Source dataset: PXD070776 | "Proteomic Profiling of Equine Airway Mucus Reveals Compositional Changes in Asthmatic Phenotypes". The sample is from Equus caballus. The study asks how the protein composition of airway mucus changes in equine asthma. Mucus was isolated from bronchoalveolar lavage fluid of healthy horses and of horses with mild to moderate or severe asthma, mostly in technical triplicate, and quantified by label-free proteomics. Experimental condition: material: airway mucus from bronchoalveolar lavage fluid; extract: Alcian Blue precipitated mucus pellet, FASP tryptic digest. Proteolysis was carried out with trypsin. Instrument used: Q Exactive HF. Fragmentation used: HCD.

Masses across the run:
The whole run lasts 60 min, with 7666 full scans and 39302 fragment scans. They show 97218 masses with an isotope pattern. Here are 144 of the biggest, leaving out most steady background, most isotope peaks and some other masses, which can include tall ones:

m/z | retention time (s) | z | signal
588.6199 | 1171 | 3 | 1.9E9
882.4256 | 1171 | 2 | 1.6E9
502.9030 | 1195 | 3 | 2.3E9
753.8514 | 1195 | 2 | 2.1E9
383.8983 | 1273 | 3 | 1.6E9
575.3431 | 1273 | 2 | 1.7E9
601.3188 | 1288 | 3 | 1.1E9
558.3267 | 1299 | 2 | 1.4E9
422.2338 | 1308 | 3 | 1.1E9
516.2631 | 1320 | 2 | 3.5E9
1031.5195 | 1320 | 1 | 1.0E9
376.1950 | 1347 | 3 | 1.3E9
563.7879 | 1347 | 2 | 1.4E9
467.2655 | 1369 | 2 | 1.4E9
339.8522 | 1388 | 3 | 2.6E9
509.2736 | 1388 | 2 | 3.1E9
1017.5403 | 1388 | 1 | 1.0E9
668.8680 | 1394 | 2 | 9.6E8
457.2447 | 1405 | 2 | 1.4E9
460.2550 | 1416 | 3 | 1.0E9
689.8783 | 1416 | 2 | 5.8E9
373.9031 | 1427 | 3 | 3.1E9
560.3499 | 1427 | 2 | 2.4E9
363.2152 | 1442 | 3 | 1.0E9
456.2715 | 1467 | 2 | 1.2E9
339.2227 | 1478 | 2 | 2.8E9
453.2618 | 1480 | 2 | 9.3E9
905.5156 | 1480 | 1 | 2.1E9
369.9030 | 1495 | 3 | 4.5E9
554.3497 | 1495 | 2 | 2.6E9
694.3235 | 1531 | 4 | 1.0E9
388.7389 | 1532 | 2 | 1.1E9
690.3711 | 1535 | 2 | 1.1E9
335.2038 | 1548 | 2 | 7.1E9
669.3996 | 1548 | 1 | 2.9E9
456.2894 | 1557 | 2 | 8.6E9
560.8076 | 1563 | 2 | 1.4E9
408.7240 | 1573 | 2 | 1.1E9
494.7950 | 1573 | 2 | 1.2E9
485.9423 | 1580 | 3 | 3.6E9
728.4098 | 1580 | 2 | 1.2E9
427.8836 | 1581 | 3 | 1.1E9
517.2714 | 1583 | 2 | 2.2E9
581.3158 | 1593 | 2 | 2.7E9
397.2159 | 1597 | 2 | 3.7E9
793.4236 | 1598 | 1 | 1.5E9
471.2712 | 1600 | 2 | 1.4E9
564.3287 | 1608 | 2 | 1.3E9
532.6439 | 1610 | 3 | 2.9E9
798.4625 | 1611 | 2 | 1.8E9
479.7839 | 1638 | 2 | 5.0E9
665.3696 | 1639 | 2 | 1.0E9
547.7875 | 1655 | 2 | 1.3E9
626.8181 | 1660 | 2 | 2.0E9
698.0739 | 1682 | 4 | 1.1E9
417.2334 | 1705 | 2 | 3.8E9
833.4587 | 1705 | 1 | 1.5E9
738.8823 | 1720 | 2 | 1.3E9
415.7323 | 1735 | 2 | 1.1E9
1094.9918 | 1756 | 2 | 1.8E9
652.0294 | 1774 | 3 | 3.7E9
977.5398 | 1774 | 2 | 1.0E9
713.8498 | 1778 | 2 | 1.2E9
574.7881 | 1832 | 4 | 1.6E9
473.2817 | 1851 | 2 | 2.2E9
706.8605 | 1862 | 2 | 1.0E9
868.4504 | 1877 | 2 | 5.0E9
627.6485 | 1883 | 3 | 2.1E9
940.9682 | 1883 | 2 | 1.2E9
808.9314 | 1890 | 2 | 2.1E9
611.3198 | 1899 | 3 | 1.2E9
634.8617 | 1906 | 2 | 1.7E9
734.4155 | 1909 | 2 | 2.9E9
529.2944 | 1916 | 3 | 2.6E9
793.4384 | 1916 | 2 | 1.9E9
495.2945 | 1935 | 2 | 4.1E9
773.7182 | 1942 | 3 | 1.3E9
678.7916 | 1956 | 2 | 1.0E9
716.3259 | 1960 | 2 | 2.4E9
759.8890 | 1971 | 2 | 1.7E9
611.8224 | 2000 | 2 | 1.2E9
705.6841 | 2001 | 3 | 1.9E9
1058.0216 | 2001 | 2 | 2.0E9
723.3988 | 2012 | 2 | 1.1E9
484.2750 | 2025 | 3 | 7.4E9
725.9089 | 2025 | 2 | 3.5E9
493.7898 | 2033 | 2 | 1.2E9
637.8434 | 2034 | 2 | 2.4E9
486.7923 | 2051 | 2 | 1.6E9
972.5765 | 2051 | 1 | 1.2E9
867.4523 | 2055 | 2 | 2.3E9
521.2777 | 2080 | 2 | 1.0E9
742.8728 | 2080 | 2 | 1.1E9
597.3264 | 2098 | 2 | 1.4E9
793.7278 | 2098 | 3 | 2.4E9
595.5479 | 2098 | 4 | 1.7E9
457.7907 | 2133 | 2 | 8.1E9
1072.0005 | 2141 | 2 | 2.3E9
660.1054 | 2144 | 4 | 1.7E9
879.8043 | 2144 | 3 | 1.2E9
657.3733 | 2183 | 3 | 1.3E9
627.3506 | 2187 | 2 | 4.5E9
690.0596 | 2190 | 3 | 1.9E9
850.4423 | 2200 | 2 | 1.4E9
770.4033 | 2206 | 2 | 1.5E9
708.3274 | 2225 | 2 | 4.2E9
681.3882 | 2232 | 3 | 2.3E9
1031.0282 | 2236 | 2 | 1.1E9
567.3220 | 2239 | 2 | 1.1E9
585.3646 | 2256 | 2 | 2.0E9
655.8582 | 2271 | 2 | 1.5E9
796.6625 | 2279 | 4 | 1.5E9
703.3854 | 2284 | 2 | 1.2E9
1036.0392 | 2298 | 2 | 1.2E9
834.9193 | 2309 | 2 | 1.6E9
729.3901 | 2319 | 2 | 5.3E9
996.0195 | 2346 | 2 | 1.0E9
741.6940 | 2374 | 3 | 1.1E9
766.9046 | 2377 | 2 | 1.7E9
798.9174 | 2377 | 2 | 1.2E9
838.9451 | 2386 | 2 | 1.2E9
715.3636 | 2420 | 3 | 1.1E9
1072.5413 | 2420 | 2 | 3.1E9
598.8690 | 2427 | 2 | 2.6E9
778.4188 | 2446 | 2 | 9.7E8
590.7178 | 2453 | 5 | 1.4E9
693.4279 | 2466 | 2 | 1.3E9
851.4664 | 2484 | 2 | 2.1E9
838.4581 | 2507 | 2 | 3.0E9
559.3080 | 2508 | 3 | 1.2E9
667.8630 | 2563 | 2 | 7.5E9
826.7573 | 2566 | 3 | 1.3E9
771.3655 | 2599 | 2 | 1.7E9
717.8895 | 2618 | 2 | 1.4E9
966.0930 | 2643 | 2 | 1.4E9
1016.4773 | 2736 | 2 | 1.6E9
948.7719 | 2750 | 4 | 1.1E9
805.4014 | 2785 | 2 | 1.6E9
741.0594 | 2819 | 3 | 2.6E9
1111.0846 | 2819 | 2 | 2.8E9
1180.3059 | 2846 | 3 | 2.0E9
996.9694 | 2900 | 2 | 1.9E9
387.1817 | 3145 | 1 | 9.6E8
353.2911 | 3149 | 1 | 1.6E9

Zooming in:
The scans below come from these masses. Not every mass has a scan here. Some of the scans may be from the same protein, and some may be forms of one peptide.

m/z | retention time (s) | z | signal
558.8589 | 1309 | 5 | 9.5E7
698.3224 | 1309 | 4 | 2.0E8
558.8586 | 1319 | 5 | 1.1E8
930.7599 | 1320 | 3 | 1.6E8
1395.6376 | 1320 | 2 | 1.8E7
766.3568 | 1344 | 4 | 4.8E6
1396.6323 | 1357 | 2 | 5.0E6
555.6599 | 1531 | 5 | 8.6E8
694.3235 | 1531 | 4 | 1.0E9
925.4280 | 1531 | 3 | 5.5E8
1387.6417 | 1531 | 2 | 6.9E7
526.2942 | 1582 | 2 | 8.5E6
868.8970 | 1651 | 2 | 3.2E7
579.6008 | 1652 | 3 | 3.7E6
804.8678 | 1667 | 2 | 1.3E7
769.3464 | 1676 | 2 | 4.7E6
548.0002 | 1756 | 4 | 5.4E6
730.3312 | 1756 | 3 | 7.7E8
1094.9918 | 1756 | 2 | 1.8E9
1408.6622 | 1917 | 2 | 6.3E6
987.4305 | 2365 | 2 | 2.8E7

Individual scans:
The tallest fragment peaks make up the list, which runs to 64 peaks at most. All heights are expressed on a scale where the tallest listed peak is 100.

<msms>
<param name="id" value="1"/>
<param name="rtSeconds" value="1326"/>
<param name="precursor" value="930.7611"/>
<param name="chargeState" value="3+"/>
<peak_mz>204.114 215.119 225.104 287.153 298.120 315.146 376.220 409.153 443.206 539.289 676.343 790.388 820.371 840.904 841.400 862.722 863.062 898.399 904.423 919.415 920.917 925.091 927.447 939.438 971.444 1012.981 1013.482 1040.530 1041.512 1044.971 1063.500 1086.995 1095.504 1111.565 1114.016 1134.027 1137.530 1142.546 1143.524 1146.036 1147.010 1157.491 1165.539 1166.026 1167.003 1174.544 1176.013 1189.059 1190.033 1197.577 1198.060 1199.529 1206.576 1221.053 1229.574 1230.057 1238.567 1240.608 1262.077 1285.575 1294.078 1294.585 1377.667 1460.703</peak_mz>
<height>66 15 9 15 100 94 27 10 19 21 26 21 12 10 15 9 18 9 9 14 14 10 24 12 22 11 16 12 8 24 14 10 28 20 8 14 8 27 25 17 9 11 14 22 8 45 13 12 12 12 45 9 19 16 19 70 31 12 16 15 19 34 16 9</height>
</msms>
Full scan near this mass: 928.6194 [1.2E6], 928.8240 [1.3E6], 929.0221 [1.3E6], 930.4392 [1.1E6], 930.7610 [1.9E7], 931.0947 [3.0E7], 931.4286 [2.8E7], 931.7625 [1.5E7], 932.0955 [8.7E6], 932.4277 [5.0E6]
Top candidate: WQQGTTFTC[Carbamidomethyl]GVM[Oxidation]HEALHNHYTQK [secure, 99%]
Protein: Immunoglobulin gamma 1 heavy chain constant region (IGHC1, Q95M34)
Marked peaks: 287.153 is a2, 298.120 is b2-NH3, 315.146 is b2, 376.220 is y3, 409.153 is internal FTC[Carbamidomethyl], 443.206 is b3, 539.289 is y4, 676.343 is y5, 790.388 is y6, 840.904 is y14^2+, 841.400 is y14^2+ isotope, 920.917 is y15^2+, 925.091 is precursor-NH3^3+, 927.447 is y7, 939.438 is y16-CH4SO^2+, 971.444 is y16^2+, 1012.981 is y17-CH4SO^2+, 1013.482 is y17-CH4SO^2+ isotope, 1040.530 is y8, 1044.971 is y17^2+, 1063.500 is y18-CH4SO^2+, 1086.995 is y18-NH3^2+, 1095.504 is y18^2+, 1111.565 is y9, 1146.036 is y19^2+, 1165.539 is y20-H2O^2+, 1166.026 is y20-NH3^2+, 1174.544 is y20^2+, 1199.529 is b20-NH3^2+, 1229.574 is y21-H2O^2+, 1230.057 is y21-NH3^2+, 1238.567 is y21^2+, 1240.608 is y10, 1294.078 is y22-NH3^2+, 1294.585 is y22-NH3^2+ isotope, 1377.667 is y11, 1460.703 is y12-CH4SO

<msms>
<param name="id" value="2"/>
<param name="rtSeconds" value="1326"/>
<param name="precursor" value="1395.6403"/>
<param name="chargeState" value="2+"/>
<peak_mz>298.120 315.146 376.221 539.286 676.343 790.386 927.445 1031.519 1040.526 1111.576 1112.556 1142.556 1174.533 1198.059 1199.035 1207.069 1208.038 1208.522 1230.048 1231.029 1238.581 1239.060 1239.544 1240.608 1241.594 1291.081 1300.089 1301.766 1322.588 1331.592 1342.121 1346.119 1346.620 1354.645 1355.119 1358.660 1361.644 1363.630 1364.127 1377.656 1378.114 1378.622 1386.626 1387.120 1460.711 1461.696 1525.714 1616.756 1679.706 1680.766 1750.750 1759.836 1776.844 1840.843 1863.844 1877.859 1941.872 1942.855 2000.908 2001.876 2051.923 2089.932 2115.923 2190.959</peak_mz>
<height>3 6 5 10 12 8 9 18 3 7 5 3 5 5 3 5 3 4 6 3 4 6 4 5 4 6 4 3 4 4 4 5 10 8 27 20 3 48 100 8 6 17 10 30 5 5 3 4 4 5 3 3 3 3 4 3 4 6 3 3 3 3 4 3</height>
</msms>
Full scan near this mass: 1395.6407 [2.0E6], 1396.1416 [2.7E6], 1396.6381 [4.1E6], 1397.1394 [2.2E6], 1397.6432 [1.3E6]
Same neutral mass as scan 1, in a different charge state and at about the same time. Recurring here: scan 1's y6, y7, y8, y9, y10, y11, y20^2+ and y21^2+.
Top candidate: WQQGTTFTC[Carbamidomethyl]GVM[Oxidation]HEALHNHYTQK [secure, 99%]
Protein: Immunoglobulin gamma 1 heavy chain constant region (IGHC1, Q95M34)
Marked peaks: 298.120 is b2-NH3, 315.146 is b2, 376.221 is y3, 539.286 is y4, 676.343 is y5, 790.386 is y6, 927.445 is y7, 1040.526 is y8, 1111.576 is y9, 1174.533 is y20^2+, 1199.035 is b20-H2O^2+, 1208.038 is b20^2+, 1230.048 is y21-NH3^2+, 1238.581 is y21^2+, 1240.608 is y10, 1322.588 is b22^2+, 1363.630 is precursor-CH4SO^2+, 1364.127 is precursor-CH4SO^2+ isotope, 1377.656 is y11, 1386.626 is precursor-H2O^2+, 1387.120 is precursor-NH3^2+, 1460.711 is y12-CH4SO, 1679.706 is b14, 1680.766 is y14, 1750.750 is b15, 1776.844 is y15-CH4SO, 1840.843 is y15, 1863.844 is b16, 1941.872 is y16, 2000.908 is b17

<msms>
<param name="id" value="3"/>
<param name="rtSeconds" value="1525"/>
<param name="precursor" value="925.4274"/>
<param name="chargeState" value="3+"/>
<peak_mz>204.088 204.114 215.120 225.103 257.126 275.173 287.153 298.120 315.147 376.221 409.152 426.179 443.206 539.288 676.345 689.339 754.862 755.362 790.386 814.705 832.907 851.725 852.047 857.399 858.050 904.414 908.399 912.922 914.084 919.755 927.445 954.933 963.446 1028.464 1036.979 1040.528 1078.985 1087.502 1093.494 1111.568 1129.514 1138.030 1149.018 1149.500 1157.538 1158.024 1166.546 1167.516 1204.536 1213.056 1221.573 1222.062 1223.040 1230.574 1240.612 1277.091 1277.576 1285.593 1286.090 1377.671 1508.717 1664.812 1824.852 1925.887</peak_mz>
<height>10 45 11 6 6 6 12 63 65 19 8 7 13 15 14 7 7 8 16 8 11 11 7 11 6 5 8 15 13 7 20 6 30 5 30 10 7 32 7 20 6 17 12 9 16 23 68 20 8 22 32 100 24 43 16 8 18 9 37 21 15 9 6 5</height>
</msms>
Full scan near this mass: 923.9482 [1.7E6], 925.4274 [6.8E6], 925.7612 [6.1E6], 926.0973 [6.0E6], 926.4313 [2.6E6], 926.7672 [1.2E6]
Relative to scan 1, this peptide measures about 16.00 Da lighter. Shared peaks include that scan's y4, y5, y6, y7, y8, y9, y10 and y11. Shifted by that mass, divided by the ion's charge: scan 1's y14^2+ to 832.907, y15^2+ to 912.922, y16^2+ to 963.446, y17^2+ to 1036.979, y18^2+ to 1087.502.
Top candidate: WQQGTTFTC[Carbamidomethyl]GVMHEALHNHYTQK [secure, 99%]
Protein: Immunoglobulin gamma 1 heavy chain constant region (IGHC1, Q95M34)
Marked peaks: 257.126 is internal QQ, 275.173 is y2, 287.153 is a2, 298.120 is b2-NH3, 315.147 is b2, 376.221 is y3, 426.179 is b3-NH3, 443.206 is b3, 539.288 is y4, 676.345 is y5, 689.339 is y11^2+, 754.862 is y12^2+, 755.362 is y12^2+ isotope, 790.386 is y6, 832.907 is y14^2+, 904.414 is y15-NH3^2+, 912.922 is y15^2+, 919.755 is precursor-NH3^3+, 927.445 is y7, 954.933 is y16-NH3^2+, 963.446 is y16^2+, 1028.464 is y17-NH3^2+, 1036.979 is y17^2+, 1040.528 is y8, 1078.985 is y18-NH3^2+, 1087.502 is y18^2+, 1111.568 is y9, 1129.514 is y19-NH3^2+, 1138.030 is y19^2+, 1157.538 is y20-H2O^2+, 1158.024 is y20-NH3^2+, 1166.546 is y20^2+, 1221.573 is y21-H2O^2+, 1222.062 is y21-NH3^2+, 1230.574 is y21^2+, 1240.612 is y10, 1285.593 is y22-H2O^2+, 1286.090 is y22-NH3^2+, 1377.671 is y11, 1508.717 is y12, 1664.812 is y14, 1824.852 is y15, 1925.887 is y16

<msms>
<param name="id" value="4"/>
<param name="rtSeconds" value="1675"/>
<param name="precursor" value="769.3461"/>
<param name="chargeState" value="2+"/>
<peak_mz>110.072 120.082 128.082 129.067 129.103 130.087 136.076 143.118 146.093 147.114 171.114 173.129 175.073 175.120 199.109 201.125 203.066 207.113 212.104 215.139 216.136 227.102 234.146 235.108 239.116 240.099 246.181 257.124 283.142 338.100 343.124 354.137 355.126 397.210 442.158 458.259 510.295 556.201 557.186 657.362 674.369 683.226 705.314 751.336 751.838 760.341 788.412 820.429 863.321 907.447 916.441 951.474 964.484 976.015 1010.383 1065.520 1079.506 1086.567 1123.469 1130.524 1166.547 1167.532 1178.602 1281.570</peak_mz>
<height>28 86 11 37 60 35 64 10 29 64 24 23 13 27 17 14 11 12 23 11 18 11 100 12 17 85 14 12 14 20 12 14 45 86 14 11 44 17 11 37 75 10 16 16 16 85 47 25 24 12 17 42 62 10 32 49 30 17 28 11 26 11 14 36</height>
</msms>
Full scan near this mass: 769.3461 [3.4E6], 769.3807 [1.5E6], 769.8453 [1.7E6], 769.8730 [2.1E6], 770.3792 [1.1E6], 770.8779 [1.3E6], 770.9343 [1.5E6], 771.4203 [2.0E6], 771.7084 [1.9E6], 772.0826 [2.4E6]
Top candidate: QQDSDGSYFLYSK [secure, 99%]
Protein: Immunoglobulin gamma 1 heavy chain constant region (IGHC1, Q95M34)
Marked peaks: 120.082 is immonium F, 129.103 is y1-H2O, 130.087 is y1-NH3, 136.076 is immonium Y, 147.114 is y1, 175.073 is internal DS-CO, 203.066 is internal DS, 216.136 is y2-H2O, 234.146 is y2, 239.116 is b2-H2O, 240.099 is b2-NH3, 257.124 is b2, 354.137 is b3-H2O, 355.126 is b3-NH3, 397.210 is y3, 442.158 is b4-NH3, 510.295 is y4, 556.201 is b5-H2O, 557.186 is b5-NH3, 657.362 is y5, 705.314 is y12^2+, 760.341 is precursor-H2O^2+, 820.429 is y6, 863.321 is b8-H2O, 964.484 is y8, 1010.383 is b9-H2O, 1079.506 is y9, 1123.469 is b10-H2O, 1166.547 is y10, 1281.570 is y11

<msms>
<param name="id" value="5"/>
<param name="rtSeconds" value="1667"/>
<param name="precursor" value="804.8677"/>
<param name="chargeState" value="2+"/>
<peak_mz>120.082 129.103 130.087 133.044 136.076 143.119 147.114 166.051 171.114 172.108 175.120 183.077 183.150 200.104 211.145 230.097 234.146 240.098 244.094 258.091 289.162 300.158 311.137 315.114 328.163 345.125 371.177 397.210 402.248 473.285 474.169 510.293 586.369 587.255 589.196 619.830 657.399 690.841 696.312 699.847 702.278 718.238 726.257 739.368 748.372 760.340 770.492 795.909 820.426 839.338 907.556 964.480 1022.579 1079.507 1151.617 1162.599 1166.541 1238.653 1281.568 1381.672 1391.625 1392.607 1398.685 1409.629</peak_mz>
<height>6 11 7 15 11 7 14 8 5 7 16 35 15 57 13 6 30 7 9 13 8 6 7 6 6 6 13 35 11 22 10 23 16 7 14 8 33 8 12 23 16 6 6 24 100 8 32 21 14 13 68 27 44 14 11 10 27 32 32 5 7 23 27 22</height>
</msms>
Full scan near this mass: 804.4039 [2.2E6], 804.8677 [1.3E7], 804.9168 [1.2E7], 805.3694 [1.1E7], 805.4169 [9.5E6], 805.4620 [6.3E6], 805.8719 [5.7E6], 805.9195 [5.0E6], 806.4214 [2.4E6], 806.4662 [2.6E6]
Compared with scan 4, this peptide measures about 71.04 Da heavier. Shared peaks include scan 4's y2, y3, y4, y6, y8, y9, y10 and y11. Moved by the same mass: that scan's b2 to 328.163 (b3 here).
Top candidate: AQQDSDGSYFLYSK [secure, 99%]
Protein: Immunoglobulin gamma 1 heavy chain constant region (IGHC1, Q95M34)
Marked peaks: 120.082 is immonium F, 129.103 is y1-H2O, 130.087 is y1-NH3, 136.076 is immonium Y, 147.114 is y1, 172.108 is a2, 183.077 is b2-NH3, 200.104 is b2, 234.146 is y2, 311.137 is b3-NH3, 328.163 is b3, 397.210 is y3, 510.293 is y4, 696.312 is y12-H2O^2+, 702.278 is b7, 760.340 is y13-H2O^2+, 820.426 is y6, 964.480 is y8, 1079.507 is y9, 1166.541 is y10, 1281.568 is y11, 1391.625 is y12-H2O, 1392.607 is y12-NH3, 1409.629 is y12

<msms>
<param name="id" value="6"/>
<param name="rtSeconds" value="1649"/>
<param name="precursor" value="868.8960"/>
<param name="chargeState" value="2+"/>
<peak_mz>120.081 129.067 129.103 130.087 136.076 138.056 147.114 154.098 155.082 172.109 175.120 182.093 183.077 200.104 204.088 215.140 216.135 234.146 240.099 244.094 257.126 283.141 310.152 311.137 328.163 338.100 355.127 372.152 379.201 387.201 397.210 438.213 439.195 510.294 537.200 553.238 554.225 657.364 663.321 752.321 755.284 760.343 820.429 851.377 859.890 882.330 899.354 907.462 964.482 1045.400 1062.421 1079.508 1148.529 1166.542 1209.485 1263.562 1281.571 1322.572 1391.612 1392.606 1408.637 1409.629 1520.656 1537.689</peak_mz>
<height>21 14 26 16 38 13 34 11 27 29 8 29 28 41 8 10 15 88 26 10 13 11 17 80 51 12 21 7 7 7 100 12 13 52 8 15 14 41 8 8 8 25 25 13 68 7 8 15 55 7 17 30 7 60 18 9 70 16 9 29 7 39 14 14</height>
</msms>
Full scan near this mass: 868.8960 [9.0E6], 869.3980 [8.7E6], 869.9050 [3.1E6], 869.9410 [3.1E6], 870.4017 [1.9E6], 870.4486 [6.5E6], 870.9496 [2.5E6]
Relative to scan 5, the neutral mass is about 128.06 Da heavier. The peaks in common include scan 5's y3, y4, y6, y8, y9, y10, y11 and y12. Moved by the same mass: that scan's b2 to 328.163 (b3 here).
Top candidate: QAQQDSDGSYFLYSK [secure, 99%]
Protein: Immunoglobulin gamma 1 heavy chain constant region (IGHC1, Q95M34)
Marked peaks: 120.081 is immonium F, 129.103 is y1-H2O, 130.087 is y1-NH3, 136.076 is immonium Y, 147.114 is y1, 172.109 is a2, 182.093 is b2-H2O, 183.077 is b2-NH3, 200.104 is b2, 216.135 is y2-H2O, 234.146 is y2, 244.094 is internal QD, 257.126 is internal QQ, 310.152 is b3-H2O, 311.137 is b3-NH3, 328.163 is b3, 372.152 is internal QQD, 379.201 is y3-H2O, 397.210 is y3, 438.213 is b4-H2O, 439.195 is b4-NH3, 510.294 is y4, 553.238 is b5-H2O, 554.225 is b5-NH3, 657.364 is y5, 760.343 is y13-H2O^2+, 820.429 is y6, 859.890 is precursor-H2O^2+, 899.354 is b9-H2O, 907.462 is y7, 964.482 is y8, 1062.421 is b10-H2O, 1079.508 is y9, 1148.529 is y10-H2O, 1166.542 is y10, 1209.485 is b11-H2O, 1263.562 is y11-H2O, 1281.571 is y11, 1322.572 is b12-H2O, 1391.612 is y12-H2O, 1392.606 is y12-NH3, 1409.629 is y12, 1520.656 is y13-NH3, 1537.689 is y13

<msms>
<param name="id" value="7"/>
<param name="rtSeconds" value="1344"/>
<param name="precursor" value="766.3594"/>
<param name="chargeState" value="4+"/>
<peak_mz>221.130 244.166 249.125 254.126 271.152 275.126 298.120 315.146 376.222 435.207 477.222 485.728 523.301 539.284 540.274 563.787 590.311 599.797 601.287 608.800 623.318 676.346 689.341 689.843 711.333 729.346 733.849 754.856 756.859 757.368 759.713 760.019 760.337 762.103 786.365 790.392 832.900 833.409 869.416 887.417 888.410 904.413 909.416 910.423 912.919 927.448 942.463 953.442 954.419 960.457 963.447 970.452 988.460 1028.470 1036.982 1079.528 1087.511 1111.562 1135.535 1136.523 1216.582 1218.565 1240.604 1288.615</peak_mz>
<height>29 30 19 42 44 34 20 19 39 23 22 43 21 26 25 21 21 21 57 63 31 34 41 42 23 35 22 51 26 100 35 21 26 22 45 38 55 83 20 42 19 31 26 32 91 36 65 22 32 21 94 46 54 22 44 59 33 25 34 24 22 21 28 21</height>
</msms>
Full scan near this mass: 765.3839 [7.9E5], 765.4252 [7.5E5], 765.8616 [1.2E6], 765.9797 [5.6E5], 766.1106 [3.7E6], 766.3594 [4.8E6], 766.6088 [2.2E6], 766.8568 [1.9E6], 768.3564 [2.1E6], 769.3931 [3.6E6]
Top candidate: NRW[Oxidation]QQGTTFTC[Carbamidomethyl]GVMHEALHNHYTQK with an M+2 precursor [secure, 99%]
Protein: Immunoglobulin gamma 1 heavy chain constant region (IGHC1, Q95M34)
Marked peaks: 221.130 is internal TF-CO, 249.125 is internal TF, 254.126 is b2-NH3, 271.152 is b2, 376.222 is y3, 435.207 is b7-H2O^2+, 485.728 is b8-H2O^2+, 539.284 is y4, 601.287 is b4, 676.346 is y5, 689.341 is y11^2+, 689.843 is y11^2+ isotope, 711.333 is b5-H2O, 729.346 is b5, 754.856 is y12^2+, 786.365 is b6, 790.392 is y6, 832.900 is y14^2+, 833.409 is y14^2+ isotope, 869.416 is b7-H2O, 887.417 is b7, 904.413 is y15-NH3^2+, 910.423 is y7-NH3, 912.919 is y15^2+, 927.448 is y7, 963.447 is y16^2+, 970.452 is b8-H2O, 988.460 is b8, 1028.470 is y17-NH3^2+, 1036.982 is y17^2+, 1087.511 is y18^2+, 1111.562 is y9, 1135.535 is b9, 1218.565 is b10-H2O, 1240.604 is y10

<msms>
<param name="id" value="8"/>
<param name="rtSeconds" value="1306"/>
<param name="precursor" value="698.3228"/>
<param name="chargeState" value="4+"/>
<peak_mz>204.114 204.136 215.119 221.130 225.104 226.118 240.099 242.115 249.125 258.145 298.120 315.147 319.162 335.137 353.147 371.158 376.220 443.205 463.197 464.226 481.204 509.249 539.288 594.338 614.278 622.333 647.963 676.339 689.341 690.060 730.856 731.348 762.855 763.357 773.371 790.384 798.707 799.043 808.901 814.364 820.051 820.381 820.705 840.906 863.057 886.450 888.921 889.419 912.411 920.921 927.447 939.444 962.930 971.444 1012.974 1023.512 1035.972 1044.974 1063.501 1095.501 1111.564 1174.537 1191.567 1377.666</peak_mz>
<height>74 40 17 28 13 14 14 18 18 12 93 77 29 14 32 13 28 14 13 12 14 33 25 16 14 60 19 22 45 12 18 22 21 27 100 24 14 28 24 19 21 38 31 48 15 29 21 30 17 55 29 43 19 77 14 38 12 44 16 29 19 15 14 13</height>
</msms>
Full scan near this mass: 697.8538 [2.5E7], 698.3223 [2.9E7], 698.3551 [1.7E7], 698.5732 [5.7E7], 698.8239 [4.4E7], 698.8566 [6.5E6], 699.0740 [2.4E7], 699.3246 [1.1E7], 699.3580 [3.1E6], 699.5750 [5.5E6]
Same neutral mass as scan 1, in a different charge state and at about the same time. The peaks in common include that scan's y9, y11, y14^2+, y15^2+, y16^2+, y17^2+, y18^2+ and y20^2+.
Top candidate: WQQGTTFTC[Carbamidomethyl]GVM[Oxidation]HEALHNHYTQK [secure, 99%]
Protein: Immunoglobulin gamma 1 heavy chain constant region (IGHC1, Q95M34)
Marked peaks: 221.130 is internal TF-CO, 226.118 is y5^3+, 249.125 is internal TF, 258.145 is y2-NH3, 298.120 is b2-NH3, 315.147 is b2, 376.220 is y3, 443.205 is b3, 464.226 is y7^2+, 539.288 is y4, 614.278 is y15^3+, 647.963 is y16^3+, 676.339 is y5, 689.341 is y11^2+, 730.856 is y12-CH4SO^2+, 762.855 is y12^2+, 763.357 is y12^2+ isotope, 773.371 is y6-NH3, 790.384 is y6, 808.901 is y14-CH4SO^2+, 840.906 is y14^2+, 888.921 is y15-CH4SO^2+, 889.419 is y15-CH4SO^2+ isotope, 912.411 is y15-NH3^2+, 920.921 is y15^2+, 927.447 is y7, 939.444 is y16-CH4SO^2+, 962.930 is y16-NH3^2+, 971.444 is y16^2+, 1012.974 is y17-CH4SO^2+, 1023.512 is y8-NH3, 1035.972 is y17-H2O^2+, 1044.974 is y17^2+, 1063.501 is y18-CH4SO^2+, 1095.501 is y18^2+, 1111.564 is y9, 1174.537 is y20^2+, 1377.666 is y11

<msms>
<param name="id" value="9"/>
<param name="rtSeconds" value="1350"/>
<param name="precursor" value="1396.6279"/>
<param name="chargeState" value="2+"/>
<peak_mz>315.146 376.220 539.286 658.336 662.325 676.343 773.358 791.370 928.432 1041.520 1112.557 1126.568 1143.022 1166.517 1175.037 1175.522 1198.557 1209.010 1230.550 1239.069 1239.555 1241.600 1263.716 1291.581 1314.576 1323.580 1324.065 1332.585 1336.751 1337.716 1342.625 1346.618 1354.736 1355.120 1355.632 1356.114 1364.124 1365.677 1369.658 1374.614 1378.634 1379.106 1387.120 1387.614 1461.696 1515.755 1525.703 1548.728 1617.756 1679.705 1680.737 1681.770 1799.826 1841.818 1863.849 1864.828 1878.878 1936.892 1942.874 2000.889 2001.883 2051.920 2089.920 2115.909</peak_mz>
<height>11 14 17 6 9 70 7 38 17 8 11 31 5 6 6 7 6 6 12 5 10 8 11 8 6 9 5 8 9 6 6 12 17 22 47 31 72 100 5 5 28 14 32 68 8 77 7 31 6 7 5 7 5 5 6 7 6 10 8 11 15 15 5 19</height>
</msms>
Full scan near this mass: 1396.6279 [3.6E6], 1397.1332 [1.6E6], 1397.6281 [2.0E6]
Top candidate: WQQGTTFTC[Carbamidomethyl]GVM[Oxidation]HEALHN[Deamidated]HYTQK with an M+1 precursor [favoured, 70%]
Protein: Immunoglobulin gamma 1 heavy chain constant region (IGHC1, Q95M34), if the peptide is right
Marked peaks: 315.146 is b2, 376.220 is y3, 539.286 is y4, 658.336 is y5-H2O, 676.343 is y5, 773.358 is y6-H2O, 791.370 is y6, 928.432 is y7, 1041.520 is y8, 1112.557 is y9, 1166.517 is y20-NH3^2+, 1175.037 is y20^2+, 1230.550 is y21-NH3^2+, 1239.069 is y21^2+, 1241.600 is y10, 1314.576 is b22-NH3^2+, 1364.124 is precursor-CH4SO^2+, 1378.634 is y11, 1387.120 is precursor-H2O^2+, 1387.614 is precursor-NH3^2+, 1461.696 is y12-CH4SO, 1525.703 is y12, 1679.705 is b14, 1681.770 is y14, 1799.826 is b16-CH4SO, 1841.818 is y15, 1863.849 is b16, 1878.878 is y16-CH4SO, 1936.892 is b17-CH4SO, 1942.874 is y16, 2000.889 is b17, 2001.883 is b17 isotope, 2051.920 is b18-CH4SO, 2089.920 is y17, 2115.909 is b18

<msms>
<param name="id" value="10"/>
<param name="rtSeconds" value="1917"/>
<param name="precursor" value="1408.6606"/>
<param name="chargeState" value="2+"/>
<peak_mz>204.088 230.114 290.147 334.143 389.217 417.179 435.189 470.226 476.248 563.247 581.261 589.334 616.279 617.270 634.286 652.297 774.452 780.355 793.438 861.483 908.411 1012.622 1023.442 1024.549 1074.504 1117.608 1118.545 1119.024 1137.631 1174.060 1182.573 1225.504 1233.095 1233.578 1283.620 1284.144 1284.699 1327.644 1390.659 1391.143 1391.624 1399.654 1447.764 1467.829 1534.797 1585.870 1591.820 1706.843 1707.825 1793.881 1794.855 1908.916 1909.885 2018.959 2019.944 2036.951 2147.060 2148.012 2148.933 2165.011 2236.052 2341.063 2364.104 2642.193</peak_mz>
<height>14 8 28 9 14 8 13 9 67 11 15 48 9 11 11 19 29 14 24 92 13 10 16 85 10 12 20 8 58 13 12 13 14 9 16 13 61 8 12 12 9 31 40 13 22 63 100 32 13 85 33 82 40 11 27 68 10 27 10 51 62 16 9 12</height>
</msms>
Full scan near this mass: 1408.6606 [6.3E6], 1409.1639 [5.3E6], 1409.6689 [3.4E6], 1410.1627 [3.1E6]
Top candidate: YSTTQAQQDSDGSYFLYSK[Carbamidomethyl]LSVDR [probable, 90%]
Protein: Immunoglobulin gamma 1 heavy chain constant region (IGHC1, Q95M34)
Marked peaks: 230.114 is internal TQ, 290.147 is y2, 334.143 is b3-H2O, 389.217 is y3, 435.189 is b4-H2O, 476.248 is y4, 563.247 is b5-H2O, 581.261 is b5, 589.334 is y5, 634.286 is b6-H2O, 652.297 is b6, 774.452 is y6, 780.355 is b7, 861.483 is y7, 908.411 is b8, 1023.442 is b9, 1024.549 is y8, 1074.504 is y18-NH3^2+, 1118.545 is y19^2+, 1137.631 is y9, 1174.060 is y20-NH3^2+, 1182.573 is y20^2+, 1225.504 is b11, 1233.095 is y21^2+, 1283.620 is y22^2+, 1284.699 is y10, 1399.654 is precursor-H2O^2+, 1447.764 is y11, 1534.797 is y12, 1591.820 is y13, 1706.843 is y14, 1793.881 is y15, 1908.916 is y16, 2018.959 is y17-H2O, 2019.944 is y17-NH3, 2036.951 is y17, 2148.012 is y18-NH3, 2165.011 is y18, 2236.052 is y19, 2341.063 is b20, 2364.104 is y20, 2642.193 is b23

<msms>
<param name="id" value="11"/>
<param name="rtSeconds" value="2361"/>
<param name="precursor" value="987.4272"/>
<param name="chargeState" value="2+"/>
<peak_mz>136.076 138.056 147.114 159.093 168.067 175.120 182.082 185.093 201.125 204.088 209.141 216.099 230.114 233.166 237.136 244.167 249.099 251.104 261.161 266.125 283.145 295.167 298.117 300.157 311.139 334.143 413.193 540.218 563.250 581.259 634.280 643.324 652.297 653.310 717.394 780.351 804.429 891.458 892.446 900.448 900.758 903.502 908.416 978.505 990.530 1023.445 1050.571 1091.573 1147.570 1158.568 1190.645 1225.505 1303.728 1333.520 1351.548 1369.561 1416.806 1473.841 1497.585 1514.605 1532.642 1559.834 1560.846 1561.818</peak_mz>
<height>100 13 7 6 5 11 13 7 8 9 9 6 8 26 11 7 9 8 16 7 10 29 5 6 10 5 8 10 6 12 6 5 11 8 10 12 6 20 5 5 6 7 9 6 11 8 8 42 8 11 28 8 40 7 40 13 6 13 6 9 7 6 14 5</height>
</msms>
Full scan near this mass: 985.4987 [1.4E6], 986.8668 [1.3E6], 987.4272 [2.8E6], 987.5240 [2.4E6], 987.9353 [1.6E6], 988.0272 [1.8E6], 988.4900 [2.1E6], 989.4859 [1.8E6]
Relative to scan 10, this peptide measures about 842.47 Da lighter. Recurring here: scan 10's b5, b6, b7, b8, b9 and b11. Shifted by that mass: that scan's y8 to 182.082 (y1 here), y9 to 295.167 (y2 here).
Top candidate: YSTTQAQQDSDGSYFLY [secure, 99%]
Protein: Immunoglobulin gamma 1 heavy chain constant region (IGHC1, Q95M34)
Marked peaks: 136.076 is immonium Y, 182.082 is y1, 251.104 is b2, 295.167 is y2, 334.143 is b3-H2O, 563.250 is b5-H2O, 581.259 is b5, 652.297 is b6, 780.351 is b7, 908.416 is b8, 1023.445 is b9, 1225.505 is b11, 1351.548 is b13-H2O, 1369.561 is b13, 1514.605 is b14-H2O

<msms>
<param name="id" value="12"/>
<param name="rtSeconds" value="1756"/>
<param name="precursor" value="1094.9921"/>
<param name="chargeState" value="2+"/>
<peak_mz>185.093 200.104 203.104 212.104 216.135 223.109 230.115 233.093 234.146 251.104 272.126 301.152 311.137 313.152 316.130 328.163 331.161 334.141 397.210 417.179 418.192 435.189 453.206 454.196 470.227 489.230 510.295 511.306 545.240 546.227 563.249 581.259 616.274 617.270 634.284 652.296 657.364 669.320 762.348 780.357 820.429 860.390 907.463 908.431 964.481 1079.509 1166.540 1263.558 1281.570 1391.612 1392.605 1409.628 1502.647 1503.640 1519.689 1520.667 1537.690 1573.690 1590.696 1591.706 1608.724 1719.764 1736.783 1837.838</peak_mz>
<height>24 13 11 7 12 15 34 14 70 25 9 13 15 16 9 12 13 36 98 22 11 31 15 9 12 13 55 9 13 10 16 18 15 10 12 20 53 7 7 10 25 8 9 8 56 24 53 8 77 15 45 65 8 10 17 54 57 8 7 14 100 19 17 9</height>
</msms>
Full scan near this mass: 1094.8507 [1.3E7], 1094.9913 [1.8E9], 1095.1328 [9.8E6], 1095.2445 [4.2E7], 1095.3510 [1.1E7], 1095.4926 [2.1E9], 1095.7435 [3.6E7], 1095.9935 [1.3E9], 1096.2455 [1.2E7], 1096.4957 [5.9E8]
Relative to scan 11, this peptide measures about 215.13 Da heavier. The peaks in common include scan 11's b2, b5, b6 and b7. Moved by the same mass: scan 11's y1 to 397.210 (y3 here), y2 to 510.295 (y4 here).
Top candidate: YSTTQAQQDSDGSYFLYSK [secure, 99%]
Protein: Immunoglobulin gamma 1 heavy chain constant region (IGHC1, Q95M34)
Marked peaks: 185.093 is internal TT-H2O, 200.104 is internal QA, 203.104 is internal TT, 212.104 is internal TQ-H2O, 216.135 is y2-H2O, 223.109 is a2, 230.115 is internal TQ, 233.093 is b2-H2O, 234.146 is y2, 251.104 is b2, 301.152 is internal TQA, 313.152 is internal TTQ-H2O, 328.163 is internal QAQ, 331.161 is internal TTQ, 334.141 is b3-H2O, 397.210 is y3, 418.192 is internal STTQ, 435.189 is b4-H2O, 510.295 is y4, 563.249 is b5-H2O, 581.259 is b5, 634.284 is b6-H2O, 652.296 is b6, 657.364 is y5, 762.348 is b7-H2O, 780.357 is b7, 820.429 is y6, 860.390 is y15-NH3^2+, 907.463 is y7, 964.481 is y8, 1079.509 is y9, 1166.540 is y10, 1263.558 is y11-H2O, 1281.570 is y11, 1391.612 is y12-H2O, 1392.605 is y12-NH3, 1409.628 is y12, 1519.689 is y13-H2O, 1520.667 is y13-NH3, 1537.690 is y13, 1591.706 is y14-NH3, 1608.724 is y14, 1719.764 is y15-NH3, 1736.783 is y15, 1837.838 is y16

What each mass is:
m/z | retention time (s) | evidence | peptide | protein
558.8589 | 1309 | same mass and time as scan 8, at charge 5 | WQQGTTFTC[Carbamidomethyl]GVM[Oxidation]HEALHNHYTQK | IGHC1
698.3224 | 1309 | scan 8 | WQQGTTFTC[Carbamidomethyl]GVM[Oxidation]HEALHNHYTQK | IGHC1
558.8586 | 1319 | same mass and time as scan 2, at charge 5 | WQQGTTFTC[Carbamidomethyl]GVM[Oxidation]HEALHNHYTQK | IGHC1
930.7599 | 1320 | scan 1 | WQQGTTFTC[Carbamidomethyl]GVM[Oxidation]HEALHNHYTQK | IGHC1
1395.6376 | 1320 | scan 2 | WQQGTTFTC[Carbamidomethyl]GVM[Oxidation]HEALHNHYTQK | IGHC1
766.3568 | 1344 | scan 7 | NRW[Oxidation]QQGTTFTC[Carbamidomethyl]GVMHEALHNHYTQK with an M+2 precursor | IGHC1
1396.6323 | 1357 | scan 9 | WQQGTTFTC[Carbamidomethyl]GVM[Oxidation]HEALHN[Deamidated]HYTQK with an M+1 precursor (uncertain) | IGHC1, if the peptide is right
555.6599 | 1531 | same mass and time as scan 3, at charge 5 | WQQGTTFTC[Carbamidomethyl]GVMHEALHNHYTQK | IGHC1
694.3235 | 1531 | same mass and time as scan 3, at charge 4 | WQQGTTFTC[Carbamidomethyl]GVMHEALHNHYTQK | IGHC1
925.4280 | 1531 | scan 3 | WQQGTTFTC[Carbamidomethyl]GVMHEALHNHYTQK | IGHC1
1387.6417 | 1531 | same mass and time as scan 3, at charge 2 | WQQGTTFTC[Carbamidomethyl]GVMHEALHNHYTQK | IGHC1
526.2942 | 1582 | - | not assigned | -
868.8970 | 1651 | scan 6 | QAQQDSDGSYFLYSK | IGHC1
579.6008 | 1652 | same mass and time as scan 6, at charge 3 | QAQQDSDGSYFLYSK | IGHC1
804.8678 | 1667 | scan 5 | AQQDSDGSYFLYSK | IGHC1
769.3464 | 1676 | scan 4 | QQDSDGSYFLYSK | IGHC1
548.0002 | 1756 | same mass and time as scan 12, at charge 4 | YSTTQAQQDSDGSYFLYSK | IGHC1
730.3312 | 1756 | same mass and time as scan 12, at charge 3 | YSTTQAQQDSDGSYFLYSK | IGHC1
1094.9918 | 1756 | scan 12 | YSTTQAQQDSDGSYFLYSK | IGHC1
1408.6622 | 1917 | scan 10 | YSTTQAQQDSDGSYFLYSK[Carbamidomethyl]LSVDR | IGHC1
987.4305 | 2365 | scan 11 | YSTTQAQQDSDGSYFLY | IGHC1

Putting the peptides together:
- Scans 1, 2, 3, 4, 5, 6, 7, 8, 10, 11 and 12: 8 peptides of Immunoglobulin gamma 1 heavy chain constant region (IGHC1, Q95M34). These scans cover residues 281-329 of its 337 residues. Scan 9 may belong here too.